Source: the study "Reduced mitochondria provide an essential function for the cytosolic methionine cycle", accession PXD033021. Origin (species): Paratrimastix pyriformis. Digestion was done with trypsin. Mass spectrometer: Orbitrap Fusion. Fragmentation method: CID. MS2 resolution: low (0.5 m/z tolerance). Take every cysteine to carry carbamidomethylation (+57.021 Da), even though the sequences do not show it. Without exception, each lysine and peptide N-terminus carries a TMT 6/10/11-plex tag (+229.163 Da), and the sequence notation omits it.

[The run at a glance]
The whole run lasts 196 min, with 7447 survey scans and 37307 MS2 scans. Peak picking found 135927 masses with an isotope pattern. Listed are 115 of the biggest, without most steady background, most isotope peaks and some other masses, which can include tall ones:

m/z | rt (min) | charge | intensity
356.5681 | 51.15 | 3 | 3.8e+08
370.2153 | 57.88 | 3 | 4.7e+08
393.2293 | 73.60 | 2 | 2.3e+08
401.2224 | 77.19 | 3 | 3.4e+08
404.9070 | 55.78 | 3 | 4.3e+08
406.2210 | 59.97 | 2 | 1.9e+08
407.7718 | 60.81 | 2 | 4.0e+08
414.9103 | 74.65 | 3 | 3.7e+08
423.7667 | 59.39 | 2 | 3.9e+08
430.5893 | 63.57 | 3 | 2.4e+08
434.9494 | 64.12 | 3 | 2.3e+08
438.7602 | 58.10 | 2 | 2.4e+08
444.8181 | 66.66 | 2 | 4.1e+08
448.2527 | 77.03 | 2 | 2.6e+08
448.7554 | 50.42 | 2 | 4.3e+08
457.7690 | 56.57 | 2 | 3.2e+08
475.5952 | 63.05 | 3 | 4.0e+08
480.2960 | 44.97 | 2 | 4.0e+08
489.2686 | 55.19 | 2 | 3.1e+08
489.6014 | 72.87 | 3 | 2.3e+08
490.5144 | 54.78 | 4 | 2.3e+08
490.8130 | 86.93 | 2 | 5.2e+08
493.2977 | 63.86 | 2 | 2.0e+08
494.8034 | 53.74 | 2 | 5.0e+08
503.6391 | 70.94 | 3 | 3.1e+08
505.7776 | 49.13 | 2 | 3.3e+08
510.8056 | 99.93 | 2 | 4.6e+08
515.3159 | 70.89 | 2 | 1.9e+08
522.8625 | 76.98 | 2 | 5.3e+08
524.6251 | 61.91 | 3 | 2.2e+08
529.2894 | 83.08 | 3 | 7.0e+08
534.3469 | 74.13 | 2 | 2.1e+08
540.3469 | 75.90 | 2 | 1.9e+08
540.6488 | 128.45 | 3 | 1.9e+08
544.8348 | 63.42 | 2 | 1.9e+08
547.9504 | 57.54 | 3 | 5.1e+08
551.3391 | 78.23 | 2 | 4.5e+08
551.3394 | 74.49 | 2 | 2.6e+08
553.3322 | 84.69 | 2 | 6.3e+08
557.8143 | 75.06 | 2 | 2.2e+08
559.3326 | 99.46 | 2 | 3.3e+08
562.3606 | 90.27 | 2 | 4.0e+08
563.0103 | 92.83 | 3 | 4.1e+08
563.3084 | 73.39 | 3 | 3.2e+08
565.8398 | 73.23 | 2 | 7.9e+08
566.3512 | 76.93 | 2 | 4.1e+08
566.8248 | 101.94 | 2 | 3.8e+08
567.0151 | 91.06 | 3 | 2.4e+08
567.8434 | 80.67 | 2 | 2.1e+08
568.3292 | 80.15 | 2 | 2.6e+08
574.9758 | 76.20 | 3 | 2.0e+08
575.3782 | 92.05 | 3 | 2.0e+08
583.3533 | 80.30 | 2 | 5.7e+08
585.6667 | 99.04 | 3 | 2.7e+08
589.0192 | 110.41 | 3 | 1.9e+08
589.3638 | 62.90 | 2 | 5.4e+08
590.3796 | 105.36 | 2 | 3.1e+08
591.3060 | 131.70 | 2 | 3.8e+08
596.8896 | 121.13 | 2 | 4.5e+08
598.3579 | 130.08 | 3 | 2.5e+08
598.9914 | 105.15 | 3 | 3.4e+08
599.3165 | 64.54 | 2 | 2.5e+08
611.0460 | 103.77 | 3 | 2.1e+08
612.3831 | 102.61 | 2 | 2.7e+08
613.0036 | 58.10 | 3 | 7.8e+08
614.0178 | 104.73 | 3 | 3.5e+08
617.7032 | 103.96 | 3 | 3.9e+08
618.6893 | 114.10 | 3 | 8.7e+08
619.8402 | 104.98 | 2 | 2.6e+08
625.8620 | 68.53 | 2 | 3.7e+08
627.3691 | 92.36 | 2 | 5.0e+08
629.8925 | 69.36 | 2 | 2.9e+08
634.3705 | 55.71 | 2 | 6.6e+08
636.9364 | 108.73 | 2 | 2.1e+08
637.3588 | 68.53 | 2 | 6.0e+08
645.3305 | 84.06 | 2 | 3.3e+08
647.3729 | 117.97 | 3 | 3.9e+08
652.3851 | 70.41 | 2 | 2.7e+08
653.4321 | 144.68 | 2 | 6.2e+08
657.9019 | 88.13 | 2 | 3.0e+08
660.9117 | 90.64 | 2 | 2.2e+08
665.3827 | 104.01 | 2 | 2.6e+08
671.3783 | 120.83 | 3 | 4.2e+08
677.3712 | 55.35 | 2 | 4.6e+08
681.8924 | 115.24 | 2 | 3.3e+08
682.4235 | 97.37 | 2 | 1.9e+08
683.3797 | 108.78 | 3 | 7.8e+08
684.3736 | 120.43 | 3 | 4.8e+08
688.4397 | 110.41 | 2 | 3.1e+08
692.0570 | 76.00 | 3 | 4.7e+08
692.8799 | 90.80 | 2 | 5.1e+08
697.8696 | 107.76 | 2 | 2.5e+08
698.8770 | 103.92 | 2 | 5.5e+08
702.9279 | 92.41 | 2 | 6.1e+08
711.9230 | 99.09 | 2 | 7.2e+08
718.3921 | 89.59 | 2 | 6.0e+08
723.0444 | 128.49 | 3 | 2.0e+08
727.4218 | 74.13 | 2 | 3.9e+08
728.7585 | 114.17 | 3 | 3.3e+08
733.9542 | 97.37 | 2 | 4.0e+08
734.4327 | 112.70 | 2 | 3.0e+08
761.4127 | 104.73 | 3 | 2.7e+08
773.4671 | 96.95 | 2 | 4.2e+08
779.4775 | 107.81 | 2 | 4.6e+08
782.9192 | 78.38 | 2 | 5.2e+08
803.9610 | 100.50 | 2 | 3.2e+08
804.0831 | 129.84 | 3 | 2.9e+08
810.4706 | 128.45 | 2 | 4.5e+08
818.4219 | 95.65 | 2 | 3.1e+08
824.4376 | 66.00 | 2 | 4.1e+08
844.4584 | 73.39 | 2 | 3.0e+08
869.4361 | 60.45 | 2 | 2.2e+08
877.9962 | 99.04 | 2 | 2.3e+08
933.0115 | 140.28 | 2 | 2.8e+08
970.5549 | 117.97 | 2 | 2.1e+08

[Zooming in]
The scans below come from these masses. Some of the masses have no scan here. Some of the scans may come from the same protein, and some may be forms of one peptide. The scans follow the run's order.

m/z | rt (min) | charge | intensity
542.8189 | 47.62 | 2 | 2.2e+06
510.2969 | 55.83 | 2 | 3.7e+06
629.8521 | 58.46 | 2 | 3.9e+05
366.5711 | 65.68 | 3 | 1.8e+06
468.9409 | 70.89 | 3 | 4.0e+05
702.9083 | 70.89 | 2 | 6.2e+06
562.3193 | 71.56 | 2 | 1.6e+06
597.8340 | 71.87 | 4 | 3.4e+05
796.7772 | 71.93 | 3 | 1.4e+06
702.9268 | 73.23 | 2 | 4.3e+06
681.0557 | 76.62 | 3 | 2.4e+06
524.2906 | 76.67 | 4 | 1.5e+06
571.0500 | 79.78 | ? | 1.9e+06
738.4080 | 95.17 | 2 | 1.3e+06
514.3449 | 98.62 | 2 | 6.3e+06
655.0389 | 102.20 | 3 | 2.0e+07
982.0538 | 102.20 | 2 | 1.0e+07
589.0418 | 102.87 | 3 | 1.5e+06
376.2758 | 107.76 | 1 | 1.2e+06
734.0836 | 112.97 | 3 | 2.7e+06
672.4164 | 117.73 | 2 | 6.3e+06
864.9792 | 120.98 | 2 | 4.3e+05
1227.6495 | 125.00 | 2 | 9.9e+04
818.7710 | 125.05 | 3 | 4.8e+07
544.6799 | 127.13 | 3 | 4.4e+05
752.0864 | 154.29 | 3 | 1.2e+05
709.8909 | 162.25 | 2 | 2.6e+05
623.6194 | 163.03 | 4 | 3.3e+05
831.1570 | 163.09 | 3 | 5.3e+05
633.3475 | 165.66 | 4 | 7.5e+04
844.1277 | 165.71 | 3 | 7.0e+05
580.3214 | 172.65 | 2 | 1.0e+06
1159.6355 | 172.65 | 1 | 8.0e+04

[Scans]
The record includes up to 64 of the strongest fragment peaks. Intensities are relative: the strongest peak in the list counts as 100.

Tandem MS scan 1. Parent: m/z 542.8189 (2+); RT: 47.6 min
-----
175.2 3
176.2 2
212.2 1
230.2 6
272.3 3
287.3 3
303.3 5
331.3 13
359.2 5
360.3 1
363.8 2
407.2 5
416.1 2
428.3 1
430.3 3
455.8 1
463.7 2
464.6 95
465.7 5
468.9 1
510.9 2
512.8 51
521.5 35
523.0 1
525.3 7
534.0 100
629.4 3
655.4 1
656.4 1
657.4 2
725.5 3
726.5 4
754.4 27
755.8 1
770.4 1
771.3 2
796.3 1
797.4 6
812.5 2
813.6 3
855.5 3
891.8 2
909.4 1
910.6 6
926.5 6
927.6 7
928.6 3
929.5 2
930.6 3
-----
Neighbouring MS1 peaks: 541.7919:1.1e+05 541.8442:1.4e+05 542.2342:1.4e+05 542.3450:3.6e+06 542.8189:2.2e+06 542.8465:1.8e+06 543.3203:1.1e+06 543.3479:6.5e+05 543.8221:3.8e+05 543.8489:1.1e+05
Ion assignments:
  175.2 y(1) +R
  359.2 y(3) +AI
  657.4 y(7)
  754.4 y(8) +P
  331.3 b(1) +T
  629.4 b(5)
  726.5 b(6) +P
  797.4 b(7) +A
  910.6 b(8) +I
  303.3 a(1)
  534.0 p-H2O 2+
  360.3 y(3) isotope
Candidate: TPGSGPAIR
Conf.: 0.99
Protein: von Willebrand factor type A domain protein (PAPYR_825, A0ABQ8UZ18)

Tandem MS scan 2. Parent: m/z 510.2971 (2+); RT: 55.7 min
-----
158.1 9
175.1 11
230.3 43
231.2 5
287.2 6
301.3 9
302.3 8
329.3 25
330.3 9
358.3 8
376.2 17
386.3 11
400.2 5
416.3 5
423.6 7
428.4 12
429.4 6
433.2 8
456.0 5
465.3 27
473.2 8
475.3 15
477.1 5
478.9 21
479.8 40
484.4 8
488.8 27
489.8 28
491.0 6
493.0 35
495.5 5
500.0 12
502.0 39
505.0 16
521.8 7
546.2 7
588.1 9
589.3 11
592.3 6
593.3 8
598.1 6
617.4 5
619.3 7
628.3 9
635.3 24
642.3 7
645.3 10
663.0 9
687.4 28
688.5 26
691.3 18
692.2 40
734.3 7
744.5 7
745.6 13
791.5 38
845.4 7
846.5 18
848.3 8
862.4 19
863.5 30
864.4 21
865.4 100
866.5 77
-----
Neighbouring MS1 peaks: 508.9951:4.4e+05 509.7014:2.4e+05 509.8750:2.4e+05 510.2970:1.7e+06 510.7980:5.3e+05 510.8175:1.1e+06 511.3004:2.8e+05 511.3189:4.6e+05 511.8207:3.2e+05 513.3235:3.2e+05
Ion assignments:
  175.1 y(1) +R
  592.3 y(5)
  691.3 y(6) +V
  329.3 b(1) +V
  428.4 b(2) +V
  588.1 b(3) +C
  687.4 b(4) +V
  744.5 b(5) +G
  845.4 b(6) +T
  158.1 y(1)-NH3
  301.3 a(1)
  400.2 a(2)
Candidate: VVCVGTR
Conf.: 0.90
Protein: ZZ-type domain-containing protein (PAPYR_6904, A0ABQ8UJT9)

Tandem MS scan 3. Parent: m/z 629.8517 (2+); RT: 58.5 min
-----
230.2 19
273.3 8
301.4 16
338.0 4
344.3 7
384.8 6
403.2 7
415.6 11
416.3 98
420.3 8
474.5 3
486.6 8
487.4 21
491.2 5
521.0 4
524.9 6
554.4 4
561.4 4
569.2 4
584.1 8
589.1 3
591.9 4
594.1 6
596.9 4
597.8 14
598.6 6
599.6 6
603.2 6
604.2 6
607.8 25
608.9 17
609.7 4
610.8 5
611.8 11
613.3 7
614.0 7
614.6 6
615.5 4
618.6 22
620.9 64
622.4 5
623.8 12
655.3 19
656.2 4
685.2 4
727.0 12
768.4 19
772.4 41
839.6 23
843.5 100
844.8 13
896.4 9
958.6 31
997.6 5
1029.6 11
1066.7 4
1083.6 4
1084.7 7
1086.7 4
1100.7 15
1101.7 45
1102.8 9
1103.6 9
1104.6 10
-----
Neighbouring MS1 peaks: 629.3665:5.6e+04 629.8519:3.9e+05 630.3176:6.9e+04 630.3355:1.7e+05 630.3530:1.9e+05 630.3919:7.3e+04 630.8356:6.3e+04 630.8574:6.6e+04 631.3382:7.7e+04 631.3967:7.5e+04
Ion assignments:
  420.3 y(4)
  491.2 y(5) +A
  772.4 y(8) +PAL
  843.5 y(9) +A
  958.6 y(10) +D
  301.4 b(1) +A
  416.3 b(2) +D
  487.4 b(3) +A
  655.3 b(5) +PA
  768.4 b(6) +L
  839.6 b(7) +A
  896.4 b(8) +G
  997.6 b(9) +T
  1084.7 b(10) +S
  403.2 y(4)-NH3
  1066.7 b(10)-H2O
  273.3 a(1)
  620.9 p-H2O 2+
  656.2 b(5) isotope
Candidate: ADAPALAGTSR
Conf.: 0.99
Protein: Tetratricopeptide repeat protein 29 (PAPYR_2413, A0ABQ8UUD7)

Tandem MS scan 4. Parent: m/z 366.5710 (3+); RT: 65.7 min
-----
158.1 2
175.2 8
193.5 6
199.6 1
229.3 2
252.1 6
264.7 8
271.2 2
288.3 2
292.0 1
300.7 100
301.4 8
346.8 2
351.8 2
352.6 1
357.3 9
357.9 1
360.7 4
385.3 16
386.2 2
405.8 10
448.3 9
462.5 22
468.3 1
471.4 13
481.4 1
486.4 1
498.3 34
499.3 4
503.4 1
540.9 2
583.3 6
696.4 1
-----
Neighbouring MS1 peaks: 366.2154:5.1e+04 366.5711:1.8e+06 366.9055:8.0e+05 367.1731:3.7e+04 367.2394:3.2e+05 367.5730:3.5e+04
Ion assignments:
  175.2 y(1) +R
  288.3 y(2) +L
  385.3 y(3) +P
  498.3 y(4) +L
  300.7 b(3) 2+ +RVD
  405.8 b(5) 2+ +LP
  462.5 b(6) 2+ +L
  158.1 y(1)-NH3
  271.2 y(2)-NH3
  583.3 b(3)-NH3
  360.7 p-H2O 3+
  499.3 y(4) isotope
Candidate: RVDLPLR
Conf.: 0.99
Protein: Eukaryotic peptide chain release factor GTP-binding subunit ERF3A (PAPYR_1343, A0ABQ8USP8)

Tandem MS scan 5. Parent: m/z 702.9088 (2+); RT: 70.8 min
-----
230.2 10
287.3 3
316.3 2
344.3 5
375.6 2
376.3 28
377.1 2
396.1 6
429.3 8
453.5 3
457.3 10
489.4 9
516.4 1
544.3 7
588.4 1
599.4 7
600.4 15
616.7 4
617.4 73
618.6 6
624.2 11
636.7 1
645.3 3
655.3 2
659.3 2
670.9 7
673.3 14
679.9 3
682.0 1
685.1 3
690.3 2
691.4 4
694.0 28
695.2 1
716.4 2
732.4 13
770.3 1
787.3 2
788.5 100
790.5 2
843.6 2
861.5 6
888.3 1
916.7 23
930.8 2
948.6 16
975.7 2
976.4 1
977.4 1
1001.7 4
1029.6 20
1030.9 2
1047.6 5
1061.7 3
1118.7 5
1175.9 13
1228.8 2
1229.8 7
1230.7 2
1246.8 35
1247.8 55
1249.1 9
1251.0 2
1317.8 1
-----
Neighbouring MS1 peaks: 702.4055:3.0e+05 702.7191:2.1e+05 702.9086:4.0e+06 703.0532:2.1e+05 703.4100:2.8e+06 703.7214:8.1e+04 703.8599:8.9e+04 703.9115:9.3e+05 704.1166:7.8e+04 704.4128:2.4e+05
Ion assignments:
  376.3 y(1) +K
  489.4 y(2) +I
  617.4 y(3) +Q
  732.4 y(4) +D
  861.5 y(5) +E
  948.6 y(6) +S
  1061.7 y(7) +L
  1118.7 y(8) +G
  287.3 b(1) +G
  344.3 b(2) +G
  457.3 b(3) +L
  544.3 b(4) +S
  673.3 b(5) +E
  788.5 b(6) +D
  916.7 b(7) +Q
  1029.6 b(8) +I
  599.4 y(3)-H2O
  600.4 y(3)-NH3
  429.3 a(3)
  645.3 a(5)
  1001.7 a(8)
  694.0 p-H2O 2+
  377.1 y(1) isotope
  618.6 y(3) isotope
Candidate: GGLSEDQIK
Conf.: 0.99
Protein: Heat shock protein 70 (PAPYR_2959, A0ABQ8URM6)

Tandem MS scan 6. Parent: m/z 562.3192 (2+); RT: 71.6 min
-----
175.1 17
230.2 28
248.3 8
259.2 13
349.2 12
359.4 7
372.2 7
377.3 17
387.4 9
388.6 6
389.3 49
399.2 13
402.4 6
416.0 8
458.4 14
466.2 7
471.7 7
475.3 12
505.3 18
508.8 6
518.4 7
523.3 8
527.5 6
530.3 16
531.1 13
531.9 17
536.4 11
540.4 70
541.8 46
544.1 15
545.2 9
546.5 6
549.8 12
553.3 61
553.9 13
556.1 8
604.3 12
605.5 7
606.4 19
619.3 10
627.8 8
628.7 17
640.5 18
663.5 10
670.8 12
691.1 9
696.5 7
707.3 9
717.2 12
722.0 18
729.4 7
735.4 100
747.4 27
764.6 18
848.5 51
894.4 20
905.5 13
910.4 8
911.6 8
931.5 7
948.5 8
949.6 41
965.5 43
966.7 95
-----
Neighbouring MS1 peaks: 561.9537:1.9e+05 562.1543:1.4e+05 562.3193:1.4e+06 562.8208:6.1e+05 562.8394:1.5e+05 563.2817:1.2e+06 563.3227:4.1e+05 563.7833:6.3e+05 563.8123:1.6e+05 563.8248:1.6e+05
Ion assignments:
  175.1 y(1) +R
  389.3 y(3) +LT
  518.4 y(4) +E
  619.3 y(5) +T
  747.4 y(6) +Q
  377.3 b(1) +F
  505.3 b(2) +Q
  606.4 b(3) +T
  735.4 b(4) +E
  848.5 b(5) +L
  949.6 b(6) +T
  259.2 y(2)-NH3
  372.2 y(3)-NH3
  729.4 y(6)-H2O
  931.5 b(6)-H2O
  349.2 a(1)
  553.3 p-H2O 2+
Candidate: FQTELTR
Conf.: 0.99
Protein: Heat shock protein 70 (PAPYR_2959, A0ABQ8URM6)

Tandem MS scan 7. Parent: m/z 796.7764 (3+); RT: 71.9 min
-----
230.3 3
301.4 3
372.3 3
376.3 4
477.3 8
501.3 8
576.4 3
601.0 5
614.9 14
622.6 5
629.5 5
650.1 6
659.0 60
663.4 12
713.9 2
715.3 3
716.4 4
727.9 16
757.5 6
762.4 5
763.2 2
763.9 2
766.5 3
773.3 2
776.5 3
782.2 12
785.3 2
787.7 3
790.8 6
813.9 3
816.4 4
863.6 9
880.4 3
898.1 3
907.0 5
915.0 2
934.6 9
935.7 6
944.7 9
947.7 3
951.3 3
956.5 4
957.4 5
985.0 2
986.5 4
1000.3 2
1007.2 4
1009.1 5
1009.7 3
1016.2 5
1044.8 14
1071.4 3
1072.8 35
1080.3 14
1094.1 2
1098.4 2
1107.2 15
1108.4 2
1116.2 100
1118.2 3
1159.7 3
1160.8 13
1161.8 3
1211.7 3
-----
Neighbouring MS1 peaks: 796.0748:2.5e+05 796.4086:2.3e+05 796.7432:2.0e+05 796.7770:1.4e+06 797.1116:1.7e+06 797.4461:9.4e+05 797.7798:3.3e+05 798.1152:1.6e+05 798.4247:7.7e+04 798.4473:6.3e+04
Ion assignments:
  376.3 y(1) +K
  477.3 y(2) +T
  576.4 y(3) +V
  663.4 y(4) +S
  863.6 y(6) +TV
  934.6 y(7) +A
  1160.8 y(9) +PE
  659.0 y(10) 2+ +R
  716.4 y(11) 2+ +D
  944.7 y(15) 2+
  1009.1 y(16) 2+ +E
  1044.8 y(17) 2+ +A
  301.4 b(1) +A
  372.3 b(2) +A
  501.3 b(3) +E
  757.5 b(5) +QQ
  957.4 b(7) +SI
  1072.8 b(8) +D
  614.9 b(9) 2+ +R
  727.9 b(11) 2+ +PE
  907.0 b(15) 2+
  956.5 b(16) 2+ +V
  935.7 y(7) isotope
  1161.8 y(9) isotope
Candidate: AAEQQSIDRPEATVSVTK
Conf.: 0.99
Protein: Heat shock protein 70 (PAPYR_2959, A0ABQ8URM6)

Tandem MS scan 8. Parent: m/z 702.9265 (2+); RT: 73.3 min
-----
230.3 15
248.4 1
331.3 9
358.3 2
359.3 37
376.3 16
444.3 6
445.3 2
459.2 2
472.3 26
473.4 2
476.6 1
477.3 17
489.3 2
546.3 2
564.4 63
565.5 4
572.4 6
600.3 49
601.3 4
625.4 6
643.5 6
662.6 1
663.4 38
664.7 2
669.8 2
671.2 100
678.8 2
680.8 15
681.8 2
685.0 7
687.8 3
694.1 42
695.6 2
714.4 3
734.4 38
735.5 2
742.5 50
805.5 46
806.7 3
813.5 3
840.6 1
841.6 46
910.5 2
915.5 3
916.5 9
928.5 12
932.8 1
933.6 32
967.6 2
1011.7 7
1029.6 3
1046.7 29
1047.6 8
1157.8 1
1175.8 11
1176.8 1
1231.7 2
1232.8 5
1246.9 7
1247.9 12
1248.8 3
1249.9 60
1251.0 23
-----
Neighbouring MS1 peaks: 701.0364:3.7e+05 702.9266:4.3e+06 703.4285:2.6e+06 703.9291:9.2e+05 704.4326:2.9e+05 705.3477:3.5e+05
Ion assignments:
  376.3 y(1) +K
  477.3 y(2) +T
  564.4 y(3) +S
  663.4 y(4) +V
  734.4 y(5) +A
  805.5 y(6) +A
  933.6 y(7) +Q
  1046.7 y(8) +L
  359.3 b(1) +E
  472.3 b(2) +L
  600.3 b(3) +Q
  742.5 b(5) +AA
  841.6 b(6) +V
  928.5 b(7) +S
  358.3 y(1)-H2O
  915.5 y(7)-H2O
  916.5 y(7)-NH3
  910.5 b(7)-H2O
  1011.7 b(8)-H2O
  331.3 a(1)
  444.3 a(2)
  572.4 a(3)
  643.5 a(4)
  714.4 a(5)
  813.5 a(6)
  694.1 p-H2O 2+
  473.4 b(2) isotope
  565.5 y(3) isotope
  601.3 b(3) isotope
  735.5 y(5) isotope
  806.7 y(6) isotope
  1047.6 y(8) isotope
Candidate: ELQAAVSTK
Conf.: 0.99
Protein: ZZ-type domain-containing protein (PAPYR_6904, A0ABQ8UJT9)

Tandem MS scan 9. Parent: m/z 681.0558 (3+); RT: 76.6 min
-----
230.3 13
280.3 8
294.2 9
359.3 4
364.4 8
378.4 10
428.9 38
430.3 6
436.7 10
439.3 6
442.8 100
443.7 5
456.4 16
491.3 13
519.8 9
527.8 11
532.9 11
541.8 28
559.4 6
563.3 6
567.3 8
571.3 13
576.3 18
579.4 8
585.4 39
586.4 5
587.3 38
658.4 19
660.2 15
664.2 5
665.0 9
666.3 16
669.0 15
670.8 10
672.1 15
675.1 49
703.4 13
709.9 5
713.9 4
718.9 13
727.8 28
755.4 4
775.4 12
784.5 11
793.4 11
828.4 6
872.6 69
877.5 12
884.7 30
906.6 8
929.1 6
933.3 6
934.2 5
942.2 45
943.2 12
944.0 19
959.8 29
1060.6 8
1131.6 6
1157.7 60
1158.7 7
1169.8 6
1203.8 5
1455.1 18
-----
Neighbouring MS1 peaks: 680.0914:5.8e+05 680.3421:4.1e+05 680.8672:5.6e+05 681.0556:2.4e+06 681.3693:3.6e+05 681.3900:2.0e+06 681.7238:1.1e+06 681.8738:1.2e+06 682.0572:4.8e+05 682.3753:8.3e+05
Ion assignments:
  359.3 y(3) +ALR
  456.4 y(4) +P
  587.3 y(5) +M
  775.4 y(7) +TS
  872.6 y(8) +P
  436.7 y(8) 2+
  959.8 y(9) +S
  1060.6 y(10) +T
  1157.7 y(11) +P
  579.4 y(11) 2+
  755.4 b(3) +KPA
  378.4 b(3) 2+
  884.7 b(4) +E
  442.8 b(4) 2+
  491.3 b(5) 2+ +P
  541.8 b(6) 2+ +T
  1169.8 b(7) +S
  585.4 b(7) 2+
  793.4 b(11) 2+
  877.5 b(13) 2+ +PA
  439.3 y(4)-NH3
  784.5 b(11)-H2O 2+
  559.4 a(1)
  294.2 b(1) 2+ or y(5) 2+
  718.9 y(14)-H2O 2+ or b(10)-H2O 2+
  1455.1 b(10) or y(14)
  675.1 p-H2O 3+
  1158.7 y(11) isotope
Candidate: KPAEPTSPTSMPALR
Conf.: 0.99
Protein: von Willebrand factor type A domain protein (PAPYR_825, A0ABQ8UZ18)

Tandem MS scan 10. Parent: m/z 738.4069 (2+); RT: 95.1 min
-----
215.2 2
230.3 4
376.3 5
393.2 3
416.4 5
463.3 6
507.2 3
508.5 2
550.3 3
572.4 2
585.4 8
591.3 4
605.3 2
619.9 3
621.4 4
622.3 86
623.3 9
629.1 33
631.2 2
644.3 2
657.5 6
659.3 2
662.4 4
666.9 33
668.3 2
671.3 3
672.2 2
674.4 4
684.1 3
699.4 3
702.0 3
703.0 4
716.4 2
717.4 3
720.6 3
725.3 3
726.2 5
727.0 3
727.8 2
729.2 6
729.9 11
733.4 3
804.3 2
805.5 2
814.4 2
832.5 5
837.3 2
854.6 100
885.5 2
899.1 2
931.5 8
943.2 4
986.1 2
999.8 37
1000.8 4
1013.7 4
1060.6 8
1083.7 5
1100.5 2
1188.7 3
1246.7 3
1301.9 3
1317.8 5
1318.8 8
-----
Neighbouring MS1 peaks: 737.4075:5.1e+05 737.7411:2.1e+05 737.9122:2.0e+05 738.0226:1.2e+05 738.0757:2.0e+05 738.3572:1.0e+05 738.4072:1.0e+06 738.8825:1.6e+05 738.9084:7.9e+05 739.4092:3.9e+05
Ion assignments:
  416.4 y(3) +QLR
  854.6 y(7)
  1083.7 y(9) +ND
  393.2 b(1) +Y
  622.3 b(3) +ND
  832.5 b(5) +PL
  931.5 b(6) +V
  1060.6 b(7) +E
  1188.7 b(8) +Q
  1301.9 b(9) +L
  605.3 b(3)-NH3
  623.3 b(3) isotope
Candidate: YNDPLVEQLR
Conf.: 0.99
Protein: Heat shock protein 70 (PAPYR_2959, A0ABQ8URM6)

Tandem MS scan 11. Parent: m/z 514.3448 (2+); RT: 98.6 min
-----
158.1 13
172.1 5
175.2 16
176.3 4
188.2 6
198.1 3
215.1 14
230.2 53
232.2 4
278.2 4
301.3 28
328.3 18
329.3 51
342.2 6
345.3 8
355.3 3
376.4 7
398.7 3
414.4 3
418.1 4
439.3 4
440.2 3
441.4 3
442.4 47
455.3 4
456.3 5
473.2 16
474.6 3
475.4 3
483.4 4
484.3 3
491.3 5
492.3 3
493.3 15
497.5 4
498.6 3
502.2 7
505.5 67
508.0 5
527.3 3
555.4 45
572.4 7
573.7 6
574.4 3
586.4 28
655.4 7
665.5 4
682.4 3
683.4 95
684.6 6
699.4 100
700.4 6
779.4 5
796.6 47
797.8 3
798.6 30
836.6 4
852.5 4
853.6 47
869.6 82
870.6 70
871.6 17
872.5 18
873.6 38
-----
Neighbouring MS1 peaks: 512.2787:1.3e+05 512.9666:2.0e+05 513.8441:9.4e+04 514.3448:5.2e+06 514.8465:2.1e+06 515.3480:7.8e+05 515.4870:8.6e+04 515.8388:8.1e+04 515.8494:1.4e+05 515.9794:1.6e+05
Ion assignments:
  175.2 y(1) +R
  232.2 y(2) +G
  345.3 y(3) +L
  473.2 y(4) +Q
  586.4 y(5) +L
  699.4 y(6) +L
  329.3 b(1) +V
  442.4 b(2) +L
  555.4 b(3) +L
  683.4 b(4) +Q
  796.6 b(5) +L
  853.6 b(6) +G
  158.1 y(1)-NH3
  215.1 y(2)-NH3
  328.3 y(3)-NH3
  455.3 y(4)-H2O
  456.3 y(4)-NH3
  665.5 b(4)-H2O
  836.6 b(6)-NH3
  301.3 a(1)
  414.4 a(2)
  527.3 a(3)
  505.5 p-H2O 2+
  700.4 y(6) isotope
Candidate: VLLQLGR
Conf.: 0.99
Protein: von Willebrand factor type A domain protein (PAPYR_825, A0ABQ8UZ18)

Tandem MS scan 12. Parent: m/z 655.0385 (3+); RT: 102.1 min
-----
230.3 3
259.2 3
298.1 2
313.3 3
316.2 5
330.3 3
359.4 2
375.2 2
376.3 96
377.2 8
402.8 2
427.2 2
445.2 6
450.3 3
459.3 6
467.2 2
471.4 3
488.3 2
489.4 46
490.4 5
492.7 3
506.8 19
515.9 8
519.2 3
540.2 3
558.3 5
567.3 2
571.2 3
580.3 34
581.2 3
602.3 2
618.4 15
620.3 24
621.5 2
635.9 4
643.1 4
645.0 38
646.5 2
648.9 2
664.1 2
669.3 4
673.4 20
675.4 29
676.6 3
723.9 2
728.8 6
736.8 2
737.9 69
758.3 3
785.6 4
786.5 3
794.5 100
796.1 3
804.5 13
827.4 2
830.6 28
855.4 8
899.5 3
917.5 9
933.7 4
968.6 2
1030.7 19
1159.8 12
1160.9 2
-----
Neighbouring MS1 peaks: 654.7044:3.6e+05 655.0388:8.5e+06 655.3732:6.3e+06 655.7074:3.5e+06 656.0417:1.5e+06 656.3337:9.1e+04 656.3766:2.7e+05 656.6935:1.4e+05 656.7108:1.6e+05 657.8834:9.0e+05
Ion assignments:
  376.3 y(1) +K
  489.4 y(2) +L
  618.4 y(3) +E
  675.4 y(4) +G
  804.5 y(5) +E
  402.8 y(5) 2+
  933.7 y(6) +E
  567.3 y(8) 2+ +SL
  519.2 b(3) +TTS
  620.3 b(4) +T
  830.6 b(6) +PI
  917.5 b(7) +S
  459.3 b(7) 2+
  1030.7 b(8) +L
  515.9 b(8) 2+
  1159.8 b(9) +E
  580.3 b(9) 2+
  645.0 b(10) 2+ +E
  673.4 b(11) 2+ +G
  737.9 b(12) 2+ +E
  794.5 b(13) 2+ +L
  471.4 y(2)-H2O
  899.5 b(7)-H2O
  450.3 b(7)-H2O 2+
  506.8 b(8)-H2O 2+
  635.9 b(10)-H2O 2+
  728.8 b(12)-H2O 2+
  785.6 b(13)-H2O 2+
  377.2 y(1) isotope
  490.4 y(2) isotope
  621.5 b(4) isotope
  1160.9 b(9) isotope
Candidate: TTSTPISLEEGELK
Conf.: 0.99
Protein: ZZ-type domain-containing protein (PAPYR_6904, A0ABQ8UJT9)

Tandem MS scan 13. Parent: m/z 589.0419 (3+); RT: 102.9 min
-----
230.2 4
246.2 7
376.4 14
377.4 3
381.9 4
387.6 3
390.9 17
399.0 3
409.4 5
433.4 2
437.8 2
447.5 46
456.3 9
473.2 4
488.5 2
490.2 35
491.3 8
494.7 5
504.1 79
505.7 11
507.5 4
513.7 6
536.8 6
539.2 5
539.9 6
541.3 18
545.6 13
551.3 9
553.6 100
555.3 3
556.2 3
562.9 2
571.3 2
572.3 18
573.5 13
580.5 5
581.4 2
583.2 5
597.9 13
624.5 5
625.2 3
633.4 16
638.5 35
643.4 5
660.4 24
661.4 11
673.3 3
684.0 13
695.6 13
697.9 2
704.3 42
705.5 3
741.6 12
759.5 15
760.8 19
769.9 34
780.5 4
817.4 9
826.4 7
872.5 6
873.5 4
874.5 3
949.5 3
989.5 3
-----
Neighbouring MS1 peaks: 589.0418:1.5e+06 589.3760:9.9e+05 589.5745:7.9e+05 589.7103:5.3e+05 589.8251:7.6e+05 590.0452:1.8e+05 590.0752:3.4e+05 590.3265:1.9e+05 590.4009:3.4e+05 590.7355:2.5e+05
Ion assignments:
  376.4 y(1) +K
  490.2 y(2) +N
  660.4 y(4) +AV
  759.5 y(5) +V
  872.5 y(6) +L
  456.3 y(11) 3+
  780.5 b(6)
  390.9 b(6) 2+
  447.5 b(7) 2+ +L
  504.1 b(8) 2+ +L
  553.6 b(9) 2+ +V
  638.5 b(11) 2+ +AV
  695.6 b(12) 2+ +N
  572.3 y(3)-NH3
  741.6 y(5)-H2O
  377.4 y(1) isotope
  491.3 y(2) isotope
  661.4 y(4) isotope
  873.5 y(6) isotope
Candidate: GLGVSHLLVAVNK
Conf.: 0.95
Protein: Eukaryotic peptide chain release factor GTP-binding subunit ERF3A (PAPYR_1343, A0ABQ8USP8)

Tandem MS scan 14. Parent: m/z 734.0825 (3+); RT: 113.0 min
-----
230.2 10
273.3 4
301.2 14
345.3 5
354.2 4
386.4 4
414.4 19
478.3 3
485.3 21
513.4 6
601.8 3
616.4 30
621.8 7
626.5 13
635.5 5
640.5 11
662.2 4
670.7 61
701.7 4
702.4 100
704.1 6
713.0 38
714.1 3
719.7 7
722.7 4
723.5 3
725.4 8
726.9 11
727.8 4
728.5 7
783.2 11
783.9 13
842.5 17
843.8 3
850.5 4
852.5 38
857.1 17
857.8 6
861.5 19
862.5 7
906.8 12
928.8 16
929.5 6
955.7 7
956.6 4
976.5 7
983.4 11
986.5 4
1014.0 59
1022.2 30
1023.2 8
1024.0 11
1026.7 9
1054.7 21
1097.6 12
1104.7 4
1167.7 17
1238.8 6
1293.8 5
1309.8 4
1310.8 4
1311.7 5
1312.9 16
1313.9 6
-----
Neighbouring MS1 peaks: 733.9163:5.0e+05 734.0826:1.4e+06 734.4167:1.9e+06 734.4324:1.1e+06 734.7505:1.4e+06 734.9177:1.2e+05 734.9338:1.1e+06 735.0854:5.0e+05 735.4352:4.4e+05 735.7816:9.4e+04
Ion assignments:
  635.5 y(5)
  861.5 y(7) +II
  976.5 y(8) +D
  1104.7 y(9) +Q
  928.8 y(16) 2+
  345.3 b(1) +D
  670.7 b(10) 2+
  726.9 b(11) 2+ +I
  783.9 b(12) 2+ +I
  857.1 b(13) 2+ +F
  906.8 b(14) 2+ +V
  1014.0 b(16) 2+ +VD
  640.5 b(4)-NH3
  862.5 y(7) isotope
Candidate: DVGRPITQQDIIFVVDR
Conf.: 0.99
Protein: von Willebrand factor type A domain protein (PAPYR_825, A0ABQ8UZ18)

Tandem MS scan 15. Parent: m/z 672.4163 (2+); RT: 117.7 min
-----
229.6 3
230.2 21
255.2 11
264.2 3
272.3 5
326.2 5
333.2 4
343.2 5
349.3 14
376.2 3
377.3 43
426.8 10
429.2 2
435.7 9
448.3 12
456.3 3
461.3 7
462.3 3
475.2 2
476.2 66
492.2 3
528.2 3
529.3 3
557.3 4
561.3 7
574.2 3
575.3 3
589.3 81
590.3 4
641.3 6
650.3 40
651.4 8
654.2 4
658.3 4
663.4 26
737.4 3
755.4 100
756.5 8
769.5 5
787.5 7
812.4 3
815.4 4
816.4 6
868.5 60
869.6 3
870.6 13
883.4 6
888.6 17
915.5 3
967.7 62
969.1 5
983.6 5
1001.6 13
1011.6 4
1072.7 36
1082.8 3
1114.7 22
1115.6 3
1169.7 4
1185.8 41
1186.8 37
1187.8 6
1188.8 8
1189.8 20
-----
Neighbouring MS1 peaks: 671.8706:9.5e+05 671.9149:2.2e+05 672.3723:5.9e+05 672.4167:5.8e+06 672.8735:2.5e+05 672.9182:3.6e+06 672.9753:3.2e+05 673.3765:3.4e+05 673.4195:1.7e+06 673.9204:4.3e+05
Ion assignments:
  272.3 y(2) +PR
  343.2 y(3) +A
  456.3 y(4) +I
  557.3 y(5) +T
  755.4 y(7) +PT
  868.5 y(8) +L
  967.7 y(9) +V
  377.3 b(1) +F
  476.2 b(2) +V
  589.3 b(3) +L
  787.5 b(5) +PT
  888.6 b(6) +T
  1001.6 b(7) +I
  1072.7 b(8) +A
  1169.7 b(9) +P
  255.2 y(2)-NH3
  326.2 y(3)-NH3
  641.3 y(6)-NH3
  737.4 y(7)-H2O
  769.5 b(5)-H2O
  870.6 b(6)-H2O
  983.6 b(7)-H2O
  349.3 a(1)
  448.3 a(2)
  561.3 a(3)
  663.4 p-H2O 2+
  590.3 b(3) isotope
  756.5 y(7) isotope
  869.6 y(8) isotope
Candidate: FVLPTTIAPR
Conf.: 0.99
Protein: von Willebrand factor type A domain protein (PAPYR_825, A0ABQ8UZ18)

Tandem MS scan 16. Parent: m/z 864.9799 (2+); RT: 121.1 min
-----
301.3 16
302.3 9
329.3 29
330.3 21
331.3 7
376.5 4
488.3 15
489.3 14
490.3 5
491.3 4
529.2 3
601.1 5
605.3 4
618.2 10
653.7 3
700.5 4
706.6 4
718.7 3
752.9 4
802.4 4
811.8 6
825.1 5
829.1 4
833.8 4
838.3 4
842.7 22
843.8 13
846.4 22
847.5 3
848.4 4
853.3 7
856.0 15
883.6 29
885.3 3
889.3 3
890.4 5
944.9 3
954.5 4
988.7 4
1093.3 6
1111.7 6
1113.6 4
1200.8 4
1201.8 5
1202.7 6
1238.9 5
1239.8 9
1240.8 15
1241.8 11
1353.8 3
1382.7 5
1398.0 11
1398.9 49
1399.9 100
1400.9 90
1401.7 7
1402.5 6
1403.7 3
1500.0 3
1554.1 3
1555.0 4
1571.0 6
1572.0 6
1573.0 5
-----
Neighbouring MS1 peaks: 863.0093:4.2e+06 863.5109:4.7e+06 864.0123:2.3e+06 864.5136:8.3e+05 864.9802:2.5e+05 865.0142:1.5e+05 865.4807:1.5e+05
Ion assignments:
  488.3 y(4)
  883.6 y(8)
  1111.7 y(10) +LD
  618.2 b(3) +LCD
  846.4 b(5) +LD
  1113.6 b(8) +PAV
  1555.0 b(12)
  856.0 p-H2O 2+
  847.5 b(5) isotope
Candidate: LCDLDPAVQVTLR
Conf.: 0.40
Runners-up: another sequence or form (0.60)
Protein: Tetratricopeptide repeat protein 29 (PAPYR_2413, A0ABQ8UUD7), if the peptide is right

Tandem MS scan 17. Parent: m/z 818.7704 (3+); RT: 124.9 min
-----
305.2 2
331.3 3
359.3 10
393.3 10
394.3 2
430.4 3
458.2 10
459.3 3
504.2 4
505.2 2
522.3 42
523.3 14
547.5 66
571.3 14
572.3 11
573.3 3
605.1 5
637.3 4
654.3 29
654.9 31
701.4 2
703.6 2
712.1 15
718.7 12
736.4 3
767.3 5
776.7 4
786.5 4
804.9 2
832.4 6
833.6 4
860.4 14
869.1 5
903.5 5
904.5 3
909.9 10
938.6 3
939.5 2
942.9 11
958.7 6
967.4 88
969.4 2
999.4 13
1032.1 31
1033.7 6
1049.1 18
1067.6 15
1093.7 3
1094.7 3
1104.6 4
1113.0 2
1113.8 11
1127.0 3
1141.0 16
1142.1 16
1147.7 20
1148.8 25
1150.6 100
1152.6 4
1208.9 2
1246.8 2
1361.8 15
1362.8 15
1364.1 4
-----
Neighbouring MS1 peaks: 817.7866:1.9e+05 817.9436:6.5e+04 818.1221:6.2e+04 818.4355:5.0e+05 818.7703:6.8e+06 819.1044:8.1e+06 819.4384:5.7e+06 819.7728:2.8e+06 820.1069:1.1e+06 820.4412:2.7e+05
Ion assignments:
  393.3 y(3) +AFR
  522.3 y(4) +E
  637.3 y(5) +D
  736.4 y(6) +V
  1093.7 y(7) +K
  547.5 y(7) 2+
  1208.9 y(8) +D
  605.1 y(8) 2+
  654.3 y(9) 2+ +V
  712.1 y(10) 2+ +D
  776.7 y(11) 2+ +E
  869.1 y(13) 2+ +NA
  942.9 y(14) 2+ +F
  999.4 y(15) 2+ +L
  359.3 b(1) +E
  458.2 b(2) +V
  571.3 b(3) +L
  832.4 b(5) +FN
  903.5 b(6) +A
  1147.7 b(8) +ED
  1246.8 b(9) +V
  1361.8 b(10) +D
  909.9 b(12) 2+ +KV
  967.4 b(13) 2+ +D
  1141.0 b(16) 2+ +EAF
  305.2 y(2)-NH3
  504.2 y(4)-H2O
  331.3 a(1)
  430.4 a(2)
  394.3 y(3) isotope
  459.3 b(2) isotope
  523.3 y(4) isotope
  833.6 b(5) isotope
  904.5 b(6) isotope
  1094.7 y(7) isotope
  1362.8 b(10) isotope
Candidate: EVLFNAEDVDKVDEAFR
Conf.: 0.99
Protein: ZZ-type domain-containing protein (PAPYR_6904, A0ABQ8UJT9)

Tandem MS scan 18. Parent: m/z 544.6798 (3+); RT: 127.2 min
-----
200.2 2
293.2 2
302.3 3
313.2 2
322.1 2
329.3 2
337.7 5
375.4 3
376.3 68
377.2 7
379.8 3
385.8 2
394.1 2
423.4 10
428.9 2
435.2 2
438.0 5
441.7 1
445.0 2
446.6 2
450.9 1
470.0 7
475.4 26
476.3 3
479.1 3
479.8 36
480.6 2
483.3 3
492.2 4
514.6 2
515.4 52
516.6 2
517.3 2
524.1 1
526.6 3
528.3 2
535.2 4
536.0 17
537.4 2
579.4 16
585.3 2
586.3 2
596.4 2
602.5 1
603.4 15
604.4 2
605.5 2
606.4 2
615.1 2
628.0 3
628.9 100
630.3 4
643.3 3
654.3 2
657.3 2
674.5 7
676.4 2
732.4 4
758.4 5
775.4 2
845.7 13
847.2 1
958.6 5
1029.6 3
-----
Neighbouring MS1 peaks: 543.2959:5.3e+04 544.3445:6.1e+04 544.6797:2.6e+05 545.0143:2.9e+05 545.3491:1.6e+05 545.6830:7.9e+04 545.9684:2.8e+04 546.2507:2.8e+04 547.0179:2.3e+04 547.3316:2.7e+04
Ion assignments:
  376.3 y(1) +K
  475.4 y(2) +V
  603.4 y(3) +Q
  302.3 y(3) 2+
  674.5 y(4) +A
  528.3 b(3) +QIG
  585.3 b(4) +G
  732.4 b(5) +F
  845.7 b(6) +L
  423.4 b(6) 2+
  958.6 b(7) +L
  479.8 b(7) 2+
  1029.6 b(8) +A
  515.4 b(8) 2+
  579.4 b(9) 2+ +Q
  628.9 b(10) 2+ +V
  377.2 y(1) isotope
  476.3 y(2) isotope
  604.4 y(3) isotope
Candidate: QIGGFLLAQVK
Conf.: 0.99
Protein: Heat shock protein 70 (PAPYR_2959, A0ABQ8URM6)

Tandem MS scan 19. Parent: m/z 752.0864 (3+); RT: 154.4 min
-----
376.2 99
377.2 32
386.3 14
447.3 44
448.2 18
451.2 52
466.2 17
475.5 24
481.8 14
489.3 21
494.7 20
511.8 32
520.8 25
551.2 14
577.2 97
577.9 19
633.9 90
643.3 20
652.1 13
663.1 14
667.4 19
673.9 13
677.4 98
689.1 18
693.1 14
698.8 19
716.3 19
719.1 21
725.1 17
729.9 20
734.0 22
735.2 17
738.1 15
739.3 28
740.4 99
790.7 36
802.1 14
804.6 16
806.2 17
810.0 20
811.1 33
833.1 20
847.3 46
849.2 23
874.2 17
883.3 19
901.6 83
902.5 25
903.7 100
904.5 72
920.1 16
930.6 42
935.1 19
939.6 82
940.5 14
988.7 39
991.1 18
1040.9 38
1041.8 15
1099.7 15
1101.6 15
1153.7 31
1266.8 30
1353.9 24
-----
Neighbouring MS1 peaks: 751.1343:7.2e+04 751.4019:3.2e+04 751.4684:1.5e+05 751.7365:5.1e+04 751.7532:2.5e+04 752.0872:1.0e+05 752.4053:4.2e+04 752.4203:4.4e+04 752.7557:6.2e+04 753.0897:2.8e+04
Ion assignments:
  376.2 y(1) +K
  475.5 y(2) +V
  804.6 y(5) +DVN[+0.9840]
  901.6 y(6) +P
  988.7 y(7) +S
  1101.6 y(8) +L
  1153.7 b(8)
  577.2 b(8) 2+
  1266.8 b(9) +L
  633.9 b(9) 2+
  1353.9 b(10) +S
  677.4 b(10) 2+
  833.1 b(13) 2+ +PDV
  377.2 y(1) isotope
  902.5 y(6) isotope
Candidate: NFLDYSALLSPDVN[+0.9840]VK
Conf.: 0.98
Protein: ZZ-type domain-containing protein (PAPYR_6904, A0ABQ8UJT9)

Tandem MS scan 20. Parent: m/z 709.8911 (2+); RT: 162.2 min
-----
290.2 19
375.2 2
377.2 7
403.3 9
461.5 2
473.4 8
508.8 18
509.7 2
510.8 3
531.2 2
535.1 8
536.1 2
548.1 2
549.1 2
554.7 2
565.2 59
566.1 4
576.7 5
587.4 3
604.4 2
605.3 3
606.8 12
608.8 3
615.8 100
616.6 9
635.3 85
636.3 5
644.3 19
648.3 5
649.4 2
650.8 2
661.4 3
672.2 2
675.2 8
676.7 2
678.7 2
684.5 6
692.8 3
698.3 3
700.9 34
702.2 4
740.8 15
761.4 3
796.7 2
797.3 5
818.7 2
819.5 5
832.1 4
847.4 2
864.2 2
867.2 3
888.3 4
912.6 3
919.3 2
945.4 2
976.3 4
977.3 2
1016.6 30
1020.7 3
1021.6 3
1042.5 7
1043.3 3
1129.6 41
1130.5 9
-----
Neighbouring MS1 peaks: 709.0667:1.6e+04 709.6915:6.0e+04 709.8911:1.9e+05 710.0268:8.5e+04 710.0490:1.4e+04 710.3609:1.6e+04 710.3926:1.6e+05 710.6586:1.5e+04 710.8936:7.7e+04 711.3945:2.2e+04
Ion assignments:
  290.2 y(3) +TGL
  403.3 y(4) +I
  1042.5 y(11)
  377.2 b(1) +F
  587.4 b(3) +PL
  1016.6 b(8)
  1129.6 b(9) +I
  684.5 b(4)-H2O
  700.9 p-H2O 2+
  1043.3 y(11) isotope
  1130.5 b(9) isotope
Candidate: FPLDDAGAITGL
Conf.: 0.99
Protein: von Willebrand factor type A domain protein (PAPYR_825, A0ABQ8UZ18)

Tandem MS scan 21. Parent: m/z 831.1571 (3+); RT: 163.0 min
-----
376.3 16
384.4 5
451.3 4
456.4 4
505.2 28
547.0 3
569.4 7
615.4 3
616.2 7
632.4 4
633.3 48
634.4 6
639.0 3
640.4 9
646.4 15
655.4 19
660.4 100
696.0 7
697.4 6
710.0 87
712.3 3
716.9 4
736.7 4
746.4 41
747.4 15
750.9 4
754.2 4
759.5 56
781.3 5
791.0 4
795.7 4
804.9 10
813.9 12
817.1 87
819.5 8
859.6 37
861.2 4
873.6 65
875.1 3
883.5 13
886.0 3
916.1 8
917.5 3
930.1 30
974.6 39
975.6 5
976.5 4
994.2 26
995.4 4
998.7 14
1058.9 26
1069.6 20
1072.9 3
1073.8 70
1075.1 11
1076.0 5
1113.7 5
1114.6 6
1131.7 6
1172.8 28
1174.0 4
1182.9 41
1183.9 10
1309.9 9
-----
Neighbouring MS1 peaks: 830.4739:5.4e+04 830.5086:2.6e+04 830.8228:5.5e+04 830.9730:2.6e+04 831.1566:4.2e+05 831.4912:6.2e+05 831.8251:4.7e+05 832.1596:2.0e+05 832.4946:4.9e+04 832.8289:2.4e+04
Ion assignments:
  376.3 y(1) +K
  505.2 y(2) +E
  633.3 y(3) +Q
  746.4 y(4) +I
  859.6 y(5) +L
  974.6 y(6) +D
  1073.8 y(7) +V
  1172.8 y(8) +V
  1309.9 y(9) +H
  655.4 y(9) 2+
  712.3 y(10) 2+ +L
  804.9 y(12) 2+ +DA
  1075.1 y(18) 2+
  456.4 b(2) +LL
  569.4 b(3) +L
  640.4 b(4) +A
  697.4 b(5) +G
  883.5 b(7) +AD
  998.7 b(8) +D
  1069.6 b(9) +A
  1182.9 b(10) +L
  660.4 b(11) 2+ +H
  710.0 b(12) 2+ +V
  759.5 b(13) 2+ +V
  817.1 b(14) 2+ +D
  873.6 b(15) 2+ +L
  930.1 b(16) 2+ +I
  994.2 b(17) 2+ +Q
  1058.9 b(18) 2+ +E
  615.4 y(3)-H2O
  646.4 y(9)-H2O 2+
  634.4 y(3) isotope
  975.6 y(6) isotope
  1174.0 y(8) isotope
  1183.9 b(10) isotope
Candidate: LLLAGADDALHVVDLIQEK
Conf.: 0.99
Protein: Transcription initiation factor TFIID subunit 5 (PAPYR_5605, A0ABQ8UJQ3)

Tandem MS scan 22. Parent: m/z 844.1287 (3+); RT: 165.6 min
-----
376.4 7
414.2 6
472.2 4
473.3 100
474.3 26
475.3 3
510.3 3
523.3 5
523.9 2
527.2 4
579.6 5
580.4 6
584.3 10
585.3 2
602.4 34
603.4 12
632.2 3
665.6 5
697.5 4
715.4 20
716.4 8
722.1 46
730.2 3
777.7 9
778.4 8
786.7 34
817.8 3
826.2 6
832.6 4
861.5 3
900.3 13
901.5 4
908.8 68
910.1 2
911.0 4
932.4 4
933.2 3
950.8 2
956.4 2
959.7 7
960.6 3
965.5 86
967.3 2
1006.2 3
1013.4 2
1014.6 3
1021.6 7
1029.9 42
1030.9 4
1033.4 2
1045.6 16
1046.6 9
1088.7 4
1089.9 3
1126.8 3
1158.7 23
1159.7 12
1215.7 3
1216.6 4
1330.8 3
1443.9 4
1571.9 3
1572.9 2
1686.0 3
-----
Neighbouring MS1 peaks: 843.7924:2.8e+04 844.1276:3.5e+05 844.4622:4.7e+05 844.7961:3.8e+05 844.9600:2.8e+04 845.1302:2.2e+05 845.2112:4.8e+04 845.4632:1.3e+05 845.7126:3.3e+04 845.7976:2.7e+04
Ion assignments:
  376.4 y(1) +K
  473.3 y(2) +P
  602.4 y(3) +E
  715.4 y(4) +I
  959.7 y(6) +LM
  1088.7 y(7) +E
  861.5 b(6)
  932.4 b(7) +A
  1045.6 b(8) +L
  1158.7 b(9) +L
  1215.7 b(10) +G
  665.6 b(11) 2+ +N
  722.1 b(12) 2+ +L
  1571.9 b(13) +E
  786.7 b(13) 2+
  908.8 b(15) 2+ +LM
  965.5 b(16) 2+ +I
  1029.9 b(17) 2+ +E
  584.3 y(3)-H2O
  697.5 y(4)-H2O
  777.7 b(13)-H2O 2+
  474.3 y(2) isotope
  585.3 y(3)-H2O isotope
  603.4 y(3) isotope
  716.4 y(4) isotope
  960.6 y(6) isotope
  1046.6 b(8) isotope
  1089.9 y(7) isotope
  1159.7 b(9) isotope
  1572.9 b(13) isotope
Candidate: EMAADNALLGNLELMIEPK
Conf.: 0.99
Protein: Heat shock protein 70 (PAPYR_2959, A0ABQ8URM6)

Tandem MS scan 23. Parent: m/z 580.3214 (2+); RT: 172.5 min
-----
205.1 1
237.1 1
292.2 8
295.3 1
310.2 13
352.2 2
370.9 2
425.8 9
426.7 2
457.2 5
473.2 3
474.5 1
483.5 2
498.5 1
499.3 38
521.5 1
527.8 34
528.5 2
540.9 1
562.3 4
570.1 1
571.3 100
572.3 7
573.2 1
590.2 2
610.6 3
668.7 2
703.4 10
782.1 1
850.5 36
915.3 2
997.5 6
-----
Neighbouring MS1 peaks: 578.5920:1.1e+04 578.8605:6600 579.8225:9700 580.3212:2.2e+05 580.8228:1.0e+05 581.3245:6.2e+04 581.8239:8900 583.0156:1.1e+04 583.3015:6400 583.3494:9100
Ion assignments:
  310.2 y(3) +FGS
  457.2 y(4) +F
  703.4 b(4)
  850.5 b(5) +F
  997.5 b(6) +F
  292.2 y(3)-H2O
  473.2 b(2)-H2O
  562.3 a(3)
  571.3 p-H2O 2+
Candidate: FNVLFFGS
Conf.: 0.99
Protein: von Willebrand factor type A domain protein (PAPYR_825, A0ABQ8UZ18)

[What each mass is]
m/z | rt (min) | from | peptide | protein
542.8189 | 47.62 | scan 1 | TPGSGPAIR | von Willebrand factor type A domain protein (A0ABQ8UZ18)
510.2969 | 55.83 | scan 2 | VVCVGTR | ZZ-type domain-containing protein (A0ABQ8UJT9)
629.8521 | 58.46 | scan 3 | ADAPALAGTSR | Tetratricopeptide repeat protein 29 (A0ABQ8UUD7)
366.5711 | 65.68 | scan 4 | RVDLPLR | Eukaryotic peptide chain release factor GTP-binding subunit ERF3A (A0ABQ8USP8)
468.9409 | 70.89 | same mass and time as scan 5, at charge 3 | GGLSEDQIK | Heat shock protein 70 (A0ABQ8URM6)
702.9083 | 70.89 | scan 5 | GGLSEDQIK | Heat shock protein 70 (A0ABQ8URM6)
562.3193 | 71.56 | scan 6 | FQTELTR | Heat shock protein 70 (A0ABQ8URM6)
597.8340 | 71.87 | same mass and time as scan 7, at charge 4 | AAEQQSIDRPEATVSVTK | Heat shock protein 70 (A0ABQ8URM6)
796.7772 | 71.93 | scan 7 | AAEQQSIDRPEATVSVTK | Heat shock protein 70 (A0ABQ8URM6)
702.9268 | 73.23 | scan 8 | ELQAAVSTK | ZZ-type domain-containing protein (A0ABQ8UJT9)
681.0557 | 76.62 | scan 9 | KPAEPTSPTSMPALR | von Willebrand factor type A domain protein (A0ABQ8UZ18)
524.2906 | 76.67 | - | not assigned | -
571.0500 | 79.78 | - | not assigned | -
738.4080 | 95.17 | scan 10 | YNDPLVEQLR | Heat shock protein 70 (A0ABQ8URM6)
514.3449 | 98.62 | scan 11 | VLLQLGR | von Willebrand factor type A domain protein (A0ABQ8UZ18)
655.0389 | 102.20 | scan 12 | TTSTPISLEEGELK | ZZ-type domain-containing protein (A0ABQ8UJT9)
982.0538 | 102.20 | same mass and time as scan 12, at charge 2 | TTSTPISLEEGELK | ZZ-type domain-containing protein (A0ABQ8UJT9)
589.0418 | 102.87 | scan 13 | GLGVSHLLVAVNK | Eukaryotic peptide chain release factor GTP-binding subunit ERF3A (A0ABQ8USP8)
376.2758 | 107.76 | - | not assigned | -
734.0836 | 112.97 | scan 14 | DVGRPITQQDIIFVVDR | von Willebrand factor type A domain protein (A0ABQ8UZ18)
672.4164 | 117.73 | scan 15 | FVLPTTIAPR | von Willebrand factor type A domain protein (A0ABQ8UZ18)
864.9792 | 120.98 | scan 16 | LCDLDPAVQVTLR (only a guess) | Tetratricopeptide repeat protein 29 (A0ABQ8UUD7), if the peptide is right
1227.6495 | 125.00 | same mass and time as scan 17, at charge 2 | EVLFNAEDVDKVDEAFR | ZZ-type domain-containing protein (A0ABQ8UJT9)
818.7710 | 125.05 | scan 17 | EVLFNAEDVDKVDEAFR | ZZ-type domain-containing protein (A0ABQ8UJT9)
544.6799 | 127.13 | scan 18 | QIGGFLLAQVK | Heat shock protein 70 (A0ABQ8URM6)
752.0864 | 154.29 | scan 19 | NFLDYSALLSPDVN[+0.9840]VK | ZZ-type domain-containing protein (A0ABQ8UJT9)
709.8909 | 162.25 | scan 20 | FPLDDAGAITGL | von Willebrand factor type A domain protein (A0ABQ8UZ18)
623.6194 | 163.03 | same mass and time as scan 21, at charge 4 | LLLAGADDALHVVDLIQEK | Transcription initiation factor TFIID subunit 5 (A0ABQ8UJQ3)
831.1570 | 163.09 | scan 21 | LLLAGADDALHVVDLIQEK | Transcription initiation factor TFIID subunit 5 (A0ABQ8UJQ3)
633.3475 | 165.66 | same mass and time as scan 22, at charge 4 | EMAADNALLGNLELMIEPK | Heat shock protein 70 (A0ABQ8URM6)
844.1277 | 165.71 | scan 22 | EMAADNALLGNLELMIEPK | Heat shock protein 70 (A0ABQ8URM6)
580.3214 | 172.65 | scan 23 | FNVLFFGS | von Willebrand factor type A domain protein (A0ABQ8UZ18)
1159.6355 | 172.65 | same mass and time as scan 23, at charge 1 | FNVLFFGS | von Willebrand factor type A domain protein (A0ABQ8UZ18)

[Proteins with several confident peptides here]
- Scans 1, 9, 11, 14, 15, 20 and 23: 7 peptides of von Willebrand factor type A domain protein (PAPYR_825, A0ABQ8UZ18). These scans cover residues 54-65, 142-151, 274-290, 321-337, 504-510 and 557-571 of its 768 residues.
- Scans 2, 8, 12, 17 and 19: 5 peptides of ZZ-type domain-containing protein (PAPYR_6904, A0ABQ8UJT9). These scans cover residues 57-72, 77-85, 268-281, 335-341 and 502-518 of its 727 residues.
- Scans 4 and 13: 2 peptides of Eukaryotic peptide chain release factor GTP-binding subunit ERF3A (PAPYR_1343, A0ABQ8USP8). These scans cover residues 343-355 and 447-453 of its 649 residues.
- Scans 5, 6, 7, 10, 18 and 22: 6 peptides of Heat shock protein 70 (PAPYR_2959, A0ABQ8URM6). These scans cover residues 68-85, 92-101, 129-139, 315-321, 473-491 and 531-539 of its 1073 residues.